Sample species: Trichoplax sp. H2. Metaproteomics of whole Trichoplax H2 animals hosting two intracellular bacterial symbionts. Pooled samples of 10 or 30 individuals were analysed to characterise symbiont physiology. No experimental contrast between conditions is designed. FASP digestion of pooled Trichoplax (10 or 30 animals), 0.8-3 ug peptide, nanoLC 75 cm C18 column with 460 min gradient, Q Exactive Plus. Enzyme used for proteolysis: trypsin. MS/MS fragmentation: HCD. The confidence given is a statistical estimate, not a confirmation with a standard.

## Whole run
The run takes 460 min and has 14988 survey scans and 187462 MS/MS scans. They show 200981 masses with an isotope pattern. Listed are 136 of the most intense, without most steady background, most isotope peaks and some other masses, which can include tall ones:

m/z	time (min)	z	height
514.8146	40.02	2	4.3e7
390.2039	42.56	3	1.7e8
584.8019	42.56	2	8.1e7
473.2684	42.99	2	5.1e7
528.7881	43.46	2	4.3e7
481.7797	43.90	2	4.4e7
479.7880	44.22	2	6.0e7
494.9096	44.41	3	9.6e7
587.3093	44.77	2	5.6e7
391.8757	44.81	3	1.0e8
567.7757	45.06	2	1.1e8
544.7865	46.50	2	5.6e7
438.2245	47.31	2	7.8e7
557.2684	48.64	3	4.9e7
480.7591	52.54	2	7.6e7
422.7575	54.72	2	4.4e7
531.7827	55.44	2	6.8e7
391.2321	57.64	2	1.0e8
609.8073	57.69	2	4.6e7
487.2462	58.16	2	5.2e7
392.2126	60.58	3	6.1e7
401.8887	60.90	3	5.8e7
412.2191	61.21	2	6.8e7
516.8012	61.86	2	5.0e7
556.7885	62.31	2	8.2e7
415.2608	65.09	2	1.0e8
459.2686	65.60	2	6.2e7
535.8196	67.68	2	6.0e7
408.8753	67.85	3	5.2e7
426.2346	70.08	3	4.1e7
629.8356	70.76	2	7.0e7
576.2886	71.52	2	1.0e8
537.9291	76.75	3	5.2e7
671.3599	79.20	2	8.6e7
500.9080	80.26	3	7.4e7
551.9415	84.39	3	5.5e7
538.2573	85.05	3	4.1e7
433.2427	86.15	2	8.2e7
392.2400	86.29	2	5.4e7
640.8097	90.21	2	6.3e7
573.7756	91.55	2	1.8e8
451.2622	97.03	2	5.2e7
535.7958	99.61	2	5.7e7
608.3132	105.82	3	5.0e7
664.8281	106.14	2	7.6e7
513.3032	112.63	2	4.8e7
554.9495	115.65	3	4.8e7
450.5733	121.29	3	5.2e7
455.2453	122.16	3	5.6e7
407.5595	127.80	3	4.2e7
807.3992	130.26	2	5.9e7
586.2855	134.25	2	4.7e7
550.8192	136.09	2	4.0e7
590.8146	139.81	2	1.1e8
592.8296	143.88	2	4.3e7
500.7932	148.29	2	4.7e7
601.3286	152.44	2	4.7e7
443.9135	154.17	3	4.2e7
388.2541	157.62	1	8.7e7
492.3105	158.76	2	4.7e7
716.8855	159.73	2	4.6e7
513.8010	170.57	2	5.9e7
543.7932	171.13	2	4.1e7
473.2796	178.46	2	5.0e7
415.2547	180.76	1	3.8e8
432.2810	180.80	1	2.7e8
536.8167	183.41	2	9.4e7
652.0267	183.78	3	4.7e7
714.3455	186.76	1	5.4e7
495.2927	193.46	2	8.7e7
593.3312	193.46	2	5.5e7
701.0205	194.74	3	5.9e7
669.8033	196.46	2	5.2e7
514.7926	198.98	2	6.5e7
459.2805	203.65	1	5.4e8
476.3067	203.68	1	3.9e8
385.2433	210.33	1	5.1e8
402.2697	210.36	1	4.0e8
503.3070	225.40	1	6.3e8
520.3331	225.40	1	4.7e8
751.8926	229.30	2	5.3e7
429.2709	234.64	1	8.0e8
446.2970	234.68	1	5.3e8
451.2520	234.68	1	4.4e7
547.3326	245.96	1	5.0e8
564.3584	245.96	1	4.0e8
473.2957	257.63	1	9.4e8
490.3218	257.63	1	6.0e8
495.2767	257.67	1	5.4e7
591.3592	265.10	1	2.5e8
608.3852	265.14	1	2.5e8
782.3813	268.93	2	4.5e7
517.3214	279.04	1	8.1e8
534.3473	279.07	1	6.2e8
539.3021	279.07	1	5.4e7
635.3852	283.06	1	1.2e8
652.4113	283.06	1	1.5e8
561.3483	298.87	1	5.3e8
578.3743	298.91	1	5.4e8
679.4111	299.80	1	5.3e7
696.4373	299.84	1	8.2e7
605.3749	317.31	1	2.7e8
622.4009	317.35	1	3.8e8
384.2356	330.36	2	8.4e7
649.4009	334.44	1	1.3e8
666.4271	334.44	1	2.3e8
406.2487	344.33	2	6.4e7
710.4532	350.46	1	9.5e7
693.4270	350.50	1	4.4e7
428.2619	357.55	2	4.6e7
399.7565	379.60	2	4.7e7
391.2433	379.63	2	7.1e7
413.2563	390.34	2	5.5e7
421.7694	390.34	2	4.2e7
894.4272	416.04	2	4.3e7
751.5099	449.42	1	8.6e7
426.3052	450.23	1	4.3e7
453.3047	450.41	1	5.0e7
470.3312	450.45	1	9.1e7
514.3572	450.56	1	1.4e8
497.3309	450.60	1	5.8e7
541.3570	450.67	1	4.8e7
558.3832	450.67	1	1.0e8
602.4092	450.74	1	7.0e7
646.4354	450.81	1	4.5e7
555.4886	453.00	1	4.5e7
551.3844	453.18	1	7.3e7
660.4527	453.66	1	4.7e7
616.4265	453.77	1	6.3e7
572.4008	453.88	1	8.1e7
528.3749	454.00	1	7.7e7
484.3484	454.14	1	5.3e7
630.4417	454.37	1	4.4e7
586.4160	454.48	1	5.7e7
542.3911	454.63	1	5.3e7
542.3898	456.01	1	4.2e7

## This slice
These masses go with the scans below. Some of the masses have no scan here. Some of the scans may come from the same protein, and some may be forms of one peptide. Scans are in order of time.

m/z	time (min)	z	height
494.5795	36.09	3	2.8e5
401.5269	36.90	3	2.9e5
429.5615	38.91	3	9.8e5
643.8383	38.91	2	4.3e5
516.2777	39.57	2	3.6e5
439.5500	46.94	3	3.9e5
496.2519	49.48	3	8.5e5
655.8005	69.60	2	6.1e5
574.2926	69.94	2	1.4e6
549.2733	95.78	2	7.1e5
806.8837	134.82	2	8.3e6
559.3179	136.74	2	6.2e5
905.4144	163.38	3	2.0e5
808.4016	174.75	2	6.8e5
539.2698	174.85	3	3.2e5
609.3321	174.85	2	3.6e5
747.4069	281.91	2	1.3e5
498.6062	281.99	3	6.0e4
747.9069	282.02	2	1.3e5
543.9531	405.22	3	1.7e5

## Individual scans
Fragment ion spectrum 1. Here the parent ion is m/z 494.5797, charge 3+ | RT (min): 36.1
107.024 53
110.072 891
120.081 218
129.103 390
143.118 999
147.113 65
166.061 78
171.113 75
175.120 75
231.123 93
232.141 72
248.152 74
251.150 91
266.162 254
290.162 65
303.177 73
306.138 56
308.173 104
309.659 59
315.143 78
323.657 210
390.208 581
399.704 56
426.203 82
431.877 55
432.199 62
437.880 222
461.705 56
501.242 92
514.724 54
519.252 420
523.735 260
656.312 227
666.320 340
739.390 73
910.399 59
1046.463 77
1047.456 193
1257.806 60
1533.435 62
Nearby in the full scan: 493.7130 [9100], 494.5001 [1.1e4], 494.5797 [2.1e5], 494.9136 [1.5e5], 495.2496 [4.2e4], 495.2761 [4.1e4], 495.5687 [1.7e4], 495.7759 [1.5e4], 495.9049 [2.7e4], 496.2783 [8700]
ID: AVHKHNEFESAGR (99%)
Explained peaks: 175.120 is y1, 232.141 is y2, 303.177 is y3, 390.208 is y4, 519.252 is y5, 666.320 is y6, 1046.463 is y9, 523.735 is y9++, 656.312 is y11++, 437.880 is y11+++, 171.113 is b2, 308.173 is b3, 501.242 is y5-H2O, 514.724 is y9-H2O++, 290.162 is b3-H2O, 399.704 is b7-H2O++, 143.118 is a2, 266.162 is int. HK, 110.072 is Imm-H, 120.081 is Imm-F

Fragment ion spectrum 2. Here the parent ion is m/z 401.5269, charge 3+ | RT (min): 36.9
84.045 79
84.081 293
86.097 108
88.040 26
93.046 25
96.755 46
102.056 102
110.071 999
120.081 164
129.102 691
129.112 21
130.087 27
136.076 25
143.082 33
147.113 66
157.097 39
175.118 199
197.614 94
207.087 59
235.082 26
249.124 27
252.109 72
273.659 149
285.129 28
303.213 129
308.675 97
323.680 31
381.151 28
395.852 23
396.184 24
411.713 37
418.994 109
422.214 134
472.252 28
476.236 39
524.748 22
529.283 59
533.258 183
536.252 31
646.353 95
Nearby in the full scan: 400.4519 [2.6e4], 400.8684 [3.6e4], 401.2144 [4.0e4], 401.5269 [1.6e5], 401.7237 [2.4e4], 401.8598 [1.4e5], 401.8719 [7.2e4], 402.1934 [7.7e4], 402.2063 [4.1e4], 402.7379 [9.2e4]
ID: HNEFESAGRR (99%)
Explained peaks: 175.118 is y1, 273.659 is y5++, 411.713 is y7++, 476.236 is y8++, 533.258 is y9++, 252.109 is b2, 381.151 is b3, 529.283 is y5-NH3, 524.748 is y9-NH3++, 235.082 is b2-NH3, 395.852 is prec-NH3+++, 84.045 is Imm-E-H2O, 102.056 is Imm-E, 110.071 is Imm-H, 120.081 is Imm-F, 129.112 is Imm-R, 396.184 is prec-NH3+++ isotope

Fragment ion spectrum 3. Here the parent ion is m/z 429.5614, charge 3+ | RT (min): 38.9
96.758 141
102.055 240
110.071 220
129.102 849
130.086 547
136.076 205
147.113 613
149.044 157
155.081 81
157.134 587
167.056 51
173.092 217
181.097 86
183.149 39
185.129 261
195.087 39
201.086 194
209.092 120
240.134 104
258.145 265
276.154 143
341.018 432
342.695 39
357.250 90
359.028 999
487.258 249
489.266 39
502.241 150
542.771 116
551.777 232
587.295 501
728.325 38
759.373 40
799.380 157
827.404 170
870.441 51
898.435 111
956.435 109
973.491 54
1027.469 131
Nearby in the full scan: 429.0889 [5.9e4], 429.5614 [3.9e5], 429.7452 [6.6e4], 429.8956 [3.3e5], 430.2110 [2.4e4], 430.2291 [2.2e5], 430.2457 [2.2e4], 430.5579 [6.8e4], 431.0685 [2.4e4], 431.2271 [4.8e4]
ID: IAEAQRENVEK (99%)
Explained peaks: 147.113 is y1, 276.154 is y2, 489.266 is y4, 487.258 is y8++, 551.777 is y9++, 587.295 is y10++, 185.129 is b2, 129.102 is y1-H2O, 130.086 is y1-NH3, 258.145 is y2-H2O, 542.771 is y9-H2O++, 157.134 is a2, 173.092 is int. AE-CO, 201.086 is int. AE, 102.055 is Imm-E

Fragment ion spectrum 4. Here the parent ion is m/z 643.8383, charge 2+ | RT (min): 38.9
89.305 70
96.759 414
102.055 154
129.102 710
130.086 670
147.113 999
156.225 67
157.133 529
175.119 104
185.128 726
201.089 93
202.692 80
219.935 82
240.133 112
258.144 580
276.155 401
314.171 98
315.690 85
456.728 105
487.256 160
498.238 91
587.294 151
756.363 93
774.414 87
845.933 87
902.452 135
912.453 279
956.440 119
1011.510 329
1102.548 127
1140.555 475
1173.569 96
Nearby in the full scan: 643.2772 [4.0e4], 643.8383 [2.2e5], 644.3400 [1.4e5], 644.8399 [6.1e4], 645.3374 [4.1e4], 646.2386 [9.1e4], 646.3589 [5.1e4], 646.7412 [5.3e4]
Same neutral mass as scan 3, at another charge and at about the same time. Recurring here: that scan's b2, y1, y2, y8++ and y10++.
ID: IAEAQRENVEK (99%)
Explained peaks: 147.113 is y1, 276.155 is y2, 774.414 is y6, 902.452 is y7, 487.256 is y8++, 1102.548 is y9, 1173.569 is y10, 587.294 is y10++, 185.128 is b2, 314.171 is b3, 912.453 is b8, 456.728 is b8++, 1011.510 is b9, 1140.555 is b10, 129.102 is y1-H2O, 130.086 is y1-NH3, 258.144 is y2-H2O, 157.133 is a2, 201.089 is int. AE, 102.055 is Imm-E

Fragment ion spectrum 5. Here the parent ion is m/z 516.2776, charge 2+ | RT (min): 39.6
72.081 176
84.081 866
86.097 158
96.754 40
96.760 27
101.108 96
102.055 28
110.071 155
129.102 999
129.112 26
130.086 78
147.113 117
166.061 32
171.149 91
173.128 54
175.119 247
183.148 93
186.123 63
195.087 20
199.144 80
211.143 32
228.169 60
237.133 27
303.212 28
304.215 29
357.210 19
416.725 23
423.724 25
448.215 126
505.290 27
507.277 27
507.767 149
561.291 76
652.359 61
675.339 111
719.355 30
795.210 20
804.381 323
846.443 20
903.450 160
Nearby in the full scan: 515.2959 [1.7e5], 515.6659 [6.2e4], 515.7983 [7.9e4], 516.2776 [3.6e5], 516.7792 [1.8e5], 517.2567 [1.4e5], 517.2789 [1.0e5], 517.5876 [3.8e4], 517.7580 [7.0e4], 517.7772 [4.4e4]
ID: KVENLGTDR (99%)
Explained peaks: 175.119 is y1, 448.215 is y4, 561.291 is y5, 675.339 is y6, 804.381 is y7, 903.450 is y8, 228.169 is b2, 357.210 is b3, 211.143 is b2-NH3, 101.108 is a1, 507.767 is prec-NH3++, 72.081 is Imm-V, 84.081 is Imm-K-NH3, 86.097 is Imm-L/I, 102.055 is Imm-E, 129.112 is Imm-R

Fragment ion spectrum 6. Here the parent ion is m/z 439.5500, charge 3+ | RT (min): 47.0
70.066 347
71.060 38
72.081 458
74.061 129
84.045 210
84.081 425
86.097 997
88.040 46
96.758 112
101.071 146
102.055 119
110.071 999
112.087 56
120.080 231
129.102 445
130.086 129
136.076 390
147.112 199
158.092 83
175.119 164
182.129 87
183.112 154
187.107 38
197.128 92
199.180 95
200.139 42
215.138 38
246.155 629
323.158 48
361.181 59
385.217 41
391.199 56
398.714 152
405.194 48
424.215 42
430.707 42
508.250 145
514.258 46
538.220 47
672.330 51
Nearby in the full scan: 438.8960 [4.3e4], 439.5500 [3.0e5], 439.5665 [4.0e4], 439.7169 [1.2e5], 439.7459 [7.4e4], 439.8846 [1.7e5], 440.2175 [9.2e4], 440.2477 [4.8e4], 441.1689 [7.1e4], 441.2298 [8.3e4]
ID: LRDEASHFDAR (99%)
Explained peaks: 175.119 is y1, 246.155 is y2, 361.181 is y3, 508.250 is y4, 323.158 is y5++, 385.217 is b3, 514.258 is b4, 672.330 is b6, 405.194 is b7++, 158.092 is y1-NH3, 84.045 is Imm-E-H2O, 86.097 is Imm-L/I, 88.040 is Imm-D, 102.055 is Imm-E, 110.071 is Imm-H, 112.087 is Imm-R-NH3, 120.080 is Imm-F

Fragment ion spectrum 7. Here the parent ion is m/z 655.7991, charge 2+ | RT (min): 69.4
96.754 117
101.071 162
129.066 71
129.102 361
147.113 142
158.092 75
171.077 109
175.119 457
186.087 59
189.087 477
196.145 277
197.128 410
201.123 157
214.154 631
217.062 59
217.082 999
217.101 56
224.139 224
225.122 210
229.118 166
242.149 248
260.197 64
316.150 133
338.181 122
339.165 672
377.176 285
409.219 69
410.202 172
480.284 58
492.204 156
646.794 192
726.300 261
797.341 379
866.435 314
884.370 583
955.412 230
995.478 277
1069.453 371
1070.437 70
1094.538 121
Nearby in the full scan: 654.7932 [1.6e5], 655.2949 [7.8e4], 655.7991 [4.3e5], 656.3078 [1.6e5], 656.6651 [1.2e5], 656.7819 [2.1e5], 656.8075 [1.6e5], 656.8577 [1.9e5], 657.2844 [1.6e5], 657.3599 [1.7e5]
ID: QLNASAAYDSDR (99%)
Explained peaks: 175.119 is y1, 377.176 is y3, 492.204 is y4, 726.300 is y6, 797.341 is y7, 884.370 is y8, 955.412 is y9, 1069.453 is y10, 242.149 is b2, 158.092 is y1-NH3, 224.139 is b2-H2O, 225.122 is b2-NH3, 338.181 is b3-H2O, 339.165 is b3-NH3, 409.219 is b4-H2O, 410.202 is b4-NH3, 101.071 is a1, 214.154 is a2, 646.794 is prec-H2O++, 186.087 is int. NA

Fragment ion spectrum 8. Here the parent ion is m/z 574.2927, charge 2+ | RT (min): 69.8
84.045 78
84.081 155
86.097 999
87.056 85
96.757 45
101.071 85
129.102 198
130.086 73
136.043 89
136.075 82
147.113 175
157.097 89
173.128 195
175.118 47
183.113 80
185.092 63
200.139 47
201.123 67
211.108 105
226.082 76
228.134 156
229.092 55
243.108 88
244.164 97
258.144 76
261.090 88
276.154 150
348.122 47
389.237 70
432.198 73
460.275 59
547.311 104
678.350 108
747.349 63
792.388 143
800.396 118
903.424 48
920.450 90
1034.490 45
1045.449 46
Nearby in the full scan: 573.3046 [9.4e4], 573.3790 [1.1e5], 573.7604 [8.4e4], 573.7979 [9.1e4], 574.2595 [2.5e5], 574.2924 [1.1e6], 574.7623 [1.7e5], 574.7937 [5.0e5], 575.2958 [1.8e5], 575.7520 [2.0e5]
ID: INQNMSAIEK (99%)
Explained peaks: 147.113 is y1, 276.154 is y2, 389.237 is y3, 460.275 is y4, 547.311 is y5, 678.350 is y6, 792.388 is y7, 920.450 is y8, 1034.490 is y9, 228.134 is b2, 129.102 is y1-H2O, 130.086 is y1-NH3, 258.144 is y2-H2O, 903.424 is y8-NH3, 211.108 is b2-NH3, 200.139 is a2, 243.108 is int. NQ, 84.045 is Imm-E-H2O, 84.081 is Imm-K-NH3, 86.097 is Imm-L/I, 87.056 is Imm-N, 101.071 is Imm-Q

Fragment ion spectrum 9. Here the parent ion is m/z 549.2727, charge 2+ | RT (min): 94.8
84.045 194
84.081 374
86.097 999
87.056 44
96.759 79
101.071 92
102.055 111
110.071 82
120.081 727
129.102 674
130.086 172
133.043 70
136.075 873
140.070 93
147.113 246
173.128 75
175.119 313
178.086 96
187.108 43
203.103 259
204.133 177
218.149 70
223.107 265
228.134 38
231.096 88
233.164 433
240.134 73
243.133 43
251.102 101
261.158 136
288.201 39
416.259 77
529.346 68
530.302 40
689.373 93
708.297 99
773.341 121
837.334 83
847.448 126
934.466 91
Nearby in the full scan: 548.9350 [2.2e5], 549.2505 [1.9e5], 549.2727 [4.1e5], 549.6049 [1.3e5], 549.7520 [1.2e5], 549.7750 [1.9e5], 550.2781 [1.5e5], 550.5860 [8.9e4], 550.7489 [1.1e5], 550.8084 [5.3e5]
ID: YSGTC[+57.0215]IQIR (99%)
Explained peaks: 175.119 is y1, 288.201 is y2, 416.259 is y3, 529.346 is y4, 689.373 is y5, 847.448 is y7, 934.466 is y8, 251.102 is b2, 223.107 is a2, 84.045 is Imm-Q-NH3, 86.097 is Imm-L/I, 101.071 is Imm-Q, 133.043 is Imm-C(cam), 136.075 is Imm-Y

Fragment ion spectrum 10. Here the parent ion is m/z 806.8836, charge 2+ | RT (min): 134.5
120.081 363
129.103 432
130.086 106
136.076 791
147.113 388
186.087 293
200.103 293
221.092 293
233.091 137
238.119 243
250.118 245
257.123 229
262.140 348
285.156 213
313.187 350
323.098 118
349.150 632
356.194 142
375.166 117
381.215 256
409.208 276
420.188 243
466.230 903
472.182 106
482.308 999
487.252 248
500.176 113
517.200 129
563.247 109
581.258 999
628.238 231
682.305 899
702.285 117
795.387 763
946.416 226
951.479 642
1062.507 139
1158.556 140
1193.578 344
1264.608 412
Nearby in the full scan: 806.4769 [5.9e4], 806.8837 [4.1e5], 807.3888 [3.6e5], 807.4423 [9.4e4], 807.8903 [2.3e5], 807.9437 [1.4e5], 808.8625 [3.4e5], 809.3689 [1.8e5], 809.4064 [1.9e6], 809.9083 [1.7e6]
ID: none found

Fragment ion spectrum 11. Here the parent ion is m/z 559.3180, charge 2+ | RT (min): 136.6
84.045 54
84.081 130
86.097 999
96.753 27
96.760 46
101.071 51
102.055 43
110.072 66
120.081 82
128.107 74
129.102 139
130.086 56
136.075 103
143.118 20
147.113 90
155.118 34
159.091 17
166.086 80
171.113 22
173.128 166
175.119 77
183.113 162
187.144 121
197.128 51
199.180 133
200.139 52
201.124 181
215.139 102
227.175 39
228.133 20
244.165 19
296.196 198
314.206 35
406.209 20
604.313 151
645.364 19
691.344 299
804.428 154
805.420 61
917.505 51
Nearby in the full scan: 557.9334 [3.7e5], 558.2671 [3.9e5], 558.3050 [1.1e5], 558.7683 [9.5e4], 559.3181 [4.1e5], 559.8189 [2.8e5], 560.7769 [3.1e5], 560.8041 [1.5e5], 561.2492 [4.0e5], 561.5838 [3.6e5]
ID: VTIISPTC[+57.0215]VK (99%)
Explained peaks: 147.113 is y1, 406.209 is y3, 604.313 is y5, 691.344 is y6, 804.428 is y7, 917.505 is y8, 201.124 is b2, 314.206 is b3, 129.102 is y1-H2O, 130.086 is y1-NH3, 183.113 is b2-H2O, 296.196 is b3-H2O, 173.128 is a2, 187.144 is int. TI-CO, 197.128 is int. TI-H2O, 199.180 is int. II-CO, 215.139 is int. TI, 227.175 is int. II, 84.081 is Imm-K-NH3, 86.097 is Imm-L/I

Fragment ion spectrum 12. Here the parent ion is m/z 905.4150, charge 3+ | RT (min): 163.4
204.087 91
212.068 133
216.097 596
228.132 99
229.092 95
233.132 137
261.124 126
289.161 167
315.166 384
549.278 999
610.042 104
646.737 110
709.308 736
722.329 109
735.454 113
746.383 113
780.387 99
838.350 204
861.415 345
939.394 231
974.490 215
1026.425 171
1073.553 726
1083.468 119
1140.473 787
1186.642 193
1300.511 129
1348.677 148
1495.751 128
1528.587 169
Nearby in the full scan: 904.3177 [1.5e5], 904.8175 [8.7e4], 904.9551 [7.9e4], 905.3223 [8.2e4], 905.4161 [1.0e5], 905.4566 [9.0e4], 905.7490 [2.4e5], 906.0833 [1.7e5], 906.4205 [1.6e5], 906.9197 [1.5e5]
ID: VKFENQDLVINNC[+57.0215]GGSTEC[+57.0215]PYNR (99%)
Explained peaks: 289.161 is y2, 549.278 is y4, 709.308 is y5, 838.350 is y6, 939.394 is y7, 1026.425 is y8, 1140.473 is y10, 1300.511 is y11, 1528.587 is y13, 746.383 is b6, 861.415 is b7, 974.490 is b8, 1073.553 is b9, 1186.642 is b10, 228.132 is int. IN, 229.092 is int. NN, 261.124 is int. PY

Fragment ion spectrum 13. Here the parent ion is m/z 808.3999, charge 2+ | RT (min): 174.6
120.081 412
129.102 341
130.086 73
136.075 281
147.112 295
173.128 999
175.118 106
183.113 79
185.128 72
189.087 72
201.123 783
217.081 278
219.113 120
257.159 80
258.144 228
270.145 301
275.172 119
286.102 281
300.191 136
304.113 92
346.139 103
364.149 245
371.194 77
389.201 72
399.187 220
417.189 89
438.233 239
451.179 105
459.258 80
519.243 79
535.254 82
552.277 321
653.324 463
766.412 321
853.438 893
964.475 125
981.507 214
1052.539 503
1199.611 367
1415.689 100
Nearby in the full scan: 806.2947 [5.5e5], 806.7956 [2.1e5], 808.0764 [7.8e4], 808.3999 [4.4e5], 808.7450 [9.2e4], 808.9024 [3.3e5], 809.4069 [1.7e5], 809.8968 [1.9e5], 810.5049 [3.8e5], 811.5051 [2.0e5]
ID: LSSEFAQSLTNYQK (99%)
Explained peaks: 147.112 is y1, 275.172 is y2, 438.233 is y3, 552.277 is y4, 653.324 is y5, 766.412 is y6, 853.438 is y7, 981.507 is y8, 1052.539 is y9, 1199.611 is y10, 1415.689 is y12, 201.123 is b2, 129.102 is y1-H2O, 130.086 is y1-NH3, 257.159 is y2-H2O, 258.144 is y2-NH3, 535.254 is y4-NH3, 964.475 is y8-NH3, 183.113 is b2-H2O, 270.145 is b3-H2O, 399.187 is b4-H2O, 173.128 is a2, 189.087 is int. SE-CO, 217.081 is int. SE, 219.113 is int. FA, 286.102 is int. SSE-H2O, 304.113 is int. SSE, 346.139 is int. SEF-H2O, 364.149 is int. SEF, 451.179 is int. SSEF, 120.081 is Imm-F, 136.075 is Imm-Y

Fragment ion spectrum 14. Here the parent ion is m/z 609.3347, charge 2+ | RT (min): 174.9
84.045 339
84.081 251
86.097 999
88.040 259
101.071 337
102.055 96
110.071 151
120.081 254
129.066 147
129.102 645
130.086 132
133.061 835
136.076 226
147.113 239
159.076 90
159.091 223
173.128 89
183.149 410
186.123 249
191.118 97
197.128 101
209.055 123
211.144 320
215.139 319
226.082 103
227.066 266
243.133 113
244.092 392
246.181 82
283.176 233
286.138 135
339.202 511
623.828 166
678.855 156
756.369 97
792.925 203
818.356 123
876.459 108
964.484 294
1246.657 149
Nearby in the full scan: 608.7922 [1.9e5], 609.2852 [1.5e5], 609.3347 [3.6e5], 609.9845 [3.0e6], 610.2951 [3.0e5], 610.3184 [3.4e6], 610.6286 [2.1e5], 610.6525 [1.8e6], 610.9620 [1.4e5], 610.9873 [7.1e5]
ID: EIVSELALESK (90%)
Explained peaks: 147.113 is y1, 876.459 is y8, 243.133 is b2, 129.102 is y1-H2O, 130.086 is y1-NH3, 102.055 is a1, 215.139 is a2, 84.045 is Imm-E-H2O, 84.081 is Imm-K-NH3, 86.097 is Imm-L/I

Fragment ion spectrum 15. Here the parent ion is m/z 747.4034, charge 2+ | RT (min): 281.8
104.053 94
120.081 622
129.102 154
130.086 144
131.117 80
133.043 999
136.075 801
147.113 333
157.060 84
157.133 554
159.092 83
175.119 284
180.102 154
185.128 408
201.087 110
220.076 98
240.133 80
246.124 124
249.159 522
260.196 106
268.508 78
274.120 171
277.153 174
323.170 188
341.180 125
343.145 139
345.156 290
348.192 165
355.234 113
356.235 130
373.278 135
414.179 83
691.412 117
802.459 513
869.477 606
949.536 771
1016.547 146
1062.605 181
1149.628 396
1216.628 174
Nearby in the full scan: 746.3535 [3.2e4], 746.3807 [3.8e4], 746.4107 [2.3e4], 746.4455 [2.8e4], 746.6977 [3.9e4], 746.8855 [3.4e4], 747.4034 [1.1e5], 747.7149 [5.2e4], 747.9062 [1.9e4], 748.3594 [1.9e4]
ID: ALC[+57.0215]SLFSENVLLK (99%)
Explained peaks: 147.113 is y1, 260.196 is y2, 373.278 is y3, 802.459 is y7, 949.536 is y8, 1062.605 is y9, 185.128 is b2, 345.156 is b3, 129.102 is y1-H2O, 130.086 is y1-NH3, 414.179 is b4-H2O, 157.133 is a2, 348.192 is int. SLF, 120.081 is Imm-F, 133.043 is Imm-C(cam)

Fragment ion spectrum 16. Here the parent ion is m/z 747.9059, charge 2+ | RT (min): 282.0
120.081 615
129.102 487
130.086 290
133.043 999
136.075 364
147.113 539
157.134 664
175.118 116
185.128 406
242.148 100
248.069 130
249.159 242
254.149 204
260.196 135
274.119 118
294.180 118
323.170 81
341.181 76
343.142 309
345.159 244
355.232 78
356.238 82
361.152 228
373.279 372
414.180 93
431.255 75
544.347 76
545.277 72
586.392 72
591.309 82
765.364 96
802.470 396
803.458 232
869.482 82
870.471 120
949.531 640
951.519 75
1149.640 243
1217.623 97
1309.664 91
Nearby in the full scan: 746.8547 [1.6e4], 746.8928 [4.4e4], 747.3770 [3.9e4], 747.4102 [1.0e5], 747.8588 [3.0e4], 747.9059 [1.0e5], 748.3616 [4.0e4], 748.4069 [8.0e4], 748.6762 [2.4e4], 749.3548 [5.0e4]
ID: ALC[+57.0215]SLFSENVLLK selected as M+1 (99%)
Explained peaks: 147.113 is y1, 260.196 is y2, 373.279 is y3, 586.392 is y5, 802.470 is y7, 949.531 is y8, 1149.640 is y10, 1309.664 is y11, 185.128 is b2, 345.159 is b3, 545.277 is b5, 129.102 is y1-H2O, 130.086 is y1-NH3, 414.180 is b4-H2O, 157.134 is a2, 248.069 is int. C[+57.0215]S, 274.119 is int. LC[+57.0215], 343.142 is int. LC[+57.0215]S-H2O, 361.152 is int. LC[+57.0215]S, 120.081 is Imm-F, 133.043 is Imm-C(cam)

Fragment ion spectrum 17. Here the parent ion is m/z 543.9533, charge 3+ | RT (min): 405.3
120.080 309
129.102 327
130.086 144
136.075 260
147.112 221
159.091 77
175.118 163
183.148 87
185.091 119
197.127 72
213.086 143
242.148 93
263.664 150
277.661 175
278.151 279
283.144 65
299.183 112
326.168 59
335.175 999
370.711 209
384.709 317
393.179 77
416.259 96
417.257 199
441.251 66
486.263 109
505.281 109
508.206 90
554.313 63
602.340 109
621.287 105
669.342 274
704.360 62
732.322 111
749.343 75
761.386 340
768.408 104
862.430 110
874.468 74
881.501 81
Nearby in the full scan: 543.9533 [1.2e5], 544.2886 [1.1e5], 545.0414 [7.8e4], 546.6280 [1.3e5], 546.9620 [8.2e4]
ID: RIFHDVLQIDDMK (99%)
Explained peaks: 147.112 is y1, 278.151 is y2, 393.179 is y3, 508.206 is y4, 621.287 is y5, 749.343 is y6, 862.430 is y7, 417.257 is b3, 554.313 is b4, 277.661 is b4++, 669.342 is b5, 335.175 is b5++, 768.408 is b6, 384.709 is b6++, 881.501 is b7, 441.251 is b7++, 505.281 is b8++, 129.102 is y1-H2O, 130.086 is y1-NH3, 732.322 is y6-NH3, 326.168 is b5-H2O++, 242.148 is int. LQ, 120.080 is Imm-F

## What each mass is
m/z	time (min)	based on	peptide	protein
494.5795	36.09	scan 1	AVHKHNEFESAGR	Acid phosphatase (B3RI07)
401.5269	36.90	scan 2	HNEFESAGRR	Acid phosphatase (B3RI07)
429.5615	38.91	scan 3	IAEAQRENVEK	Syntaxin (B3S2K7)
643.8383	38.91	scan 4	IAEAQRENVEK	Syntaxin (B3S2K7)
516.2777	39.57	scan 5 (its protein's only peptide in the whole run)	KVENLGTDR	Small ribosomal subunit protein bS6m (B3RXS2) (rests on one peptide)
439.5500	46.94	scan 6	LRDEASHFDAR	Dynamin-type G domain-containing protein (B3RZD3)
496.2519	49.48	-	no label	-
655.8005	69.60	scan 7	QLNASAAYDSDR	Syntaxin (B3S2K7)
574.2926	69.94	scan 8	INQNMSAIEK	Syntaxin (B3S2K7)
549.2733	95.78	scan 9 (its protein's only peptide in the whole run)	YSGTC[+57.0215]IQIR	EGF-like domain-containing protein (B3RKD1) (rests on one peptide)
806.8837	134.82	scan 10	no label	-
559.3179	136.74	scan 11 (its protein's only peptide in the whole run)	VTIISPTC[+57.0215]VK	Glycosyltransferase 2-like domain-containing protein (B3S2G7) (rests on one peptide)
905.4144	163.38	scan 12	VKFENQDLVINNC[+57.0215]GGSTEC[+57.0215]PYNR	Acid phosphatase (B3RI07)
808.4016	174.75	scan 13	LSSEFAQSLTNYQK	Syntaxin (B3S2K7)
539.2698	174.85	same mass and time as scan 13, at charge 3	LSSEFAQSLTNYQK	Syntaxin (B3S2K7)
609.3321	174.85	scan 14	EIVSELALESK	Acid phosphatase (B3RI07)
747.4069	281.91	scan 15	ALC[+57.0215]SLFSENVLLK	Acid phosphatase (B3RI07)
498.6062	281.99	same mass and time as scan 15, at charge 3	ALC[+57.0215]SLFSENVLLK	Acid phosphatase (B3RI07)
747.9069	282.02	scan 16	ALC[+57.0215]SLFSENVLLK selected as M+1	Acid phosphatase (B3RI07)
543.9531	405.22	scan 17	RIFHDVLQIDDMK	Acid phosphatase (B3RI07)

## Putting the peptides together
- Scans 1, 2, 12, 14, 15, 16 and 17: 6 peptides of Acid phosphatase (TRIADDRAFT_52339, B3RI07, Trichoplax adhaerens). These scans cover residues 97-122, 169-181, 270-292 and 295-305 of its 317 residues.
- Scans 3, 4, 7, 8 and 13: 4 peptides of Syntaxin (TRIADDRAFT_66403, B3S2K7, Trichoplax adhaerens). These scans cover residues 35-44, 82-93, 102-115 and 120-130 of its 279 residues.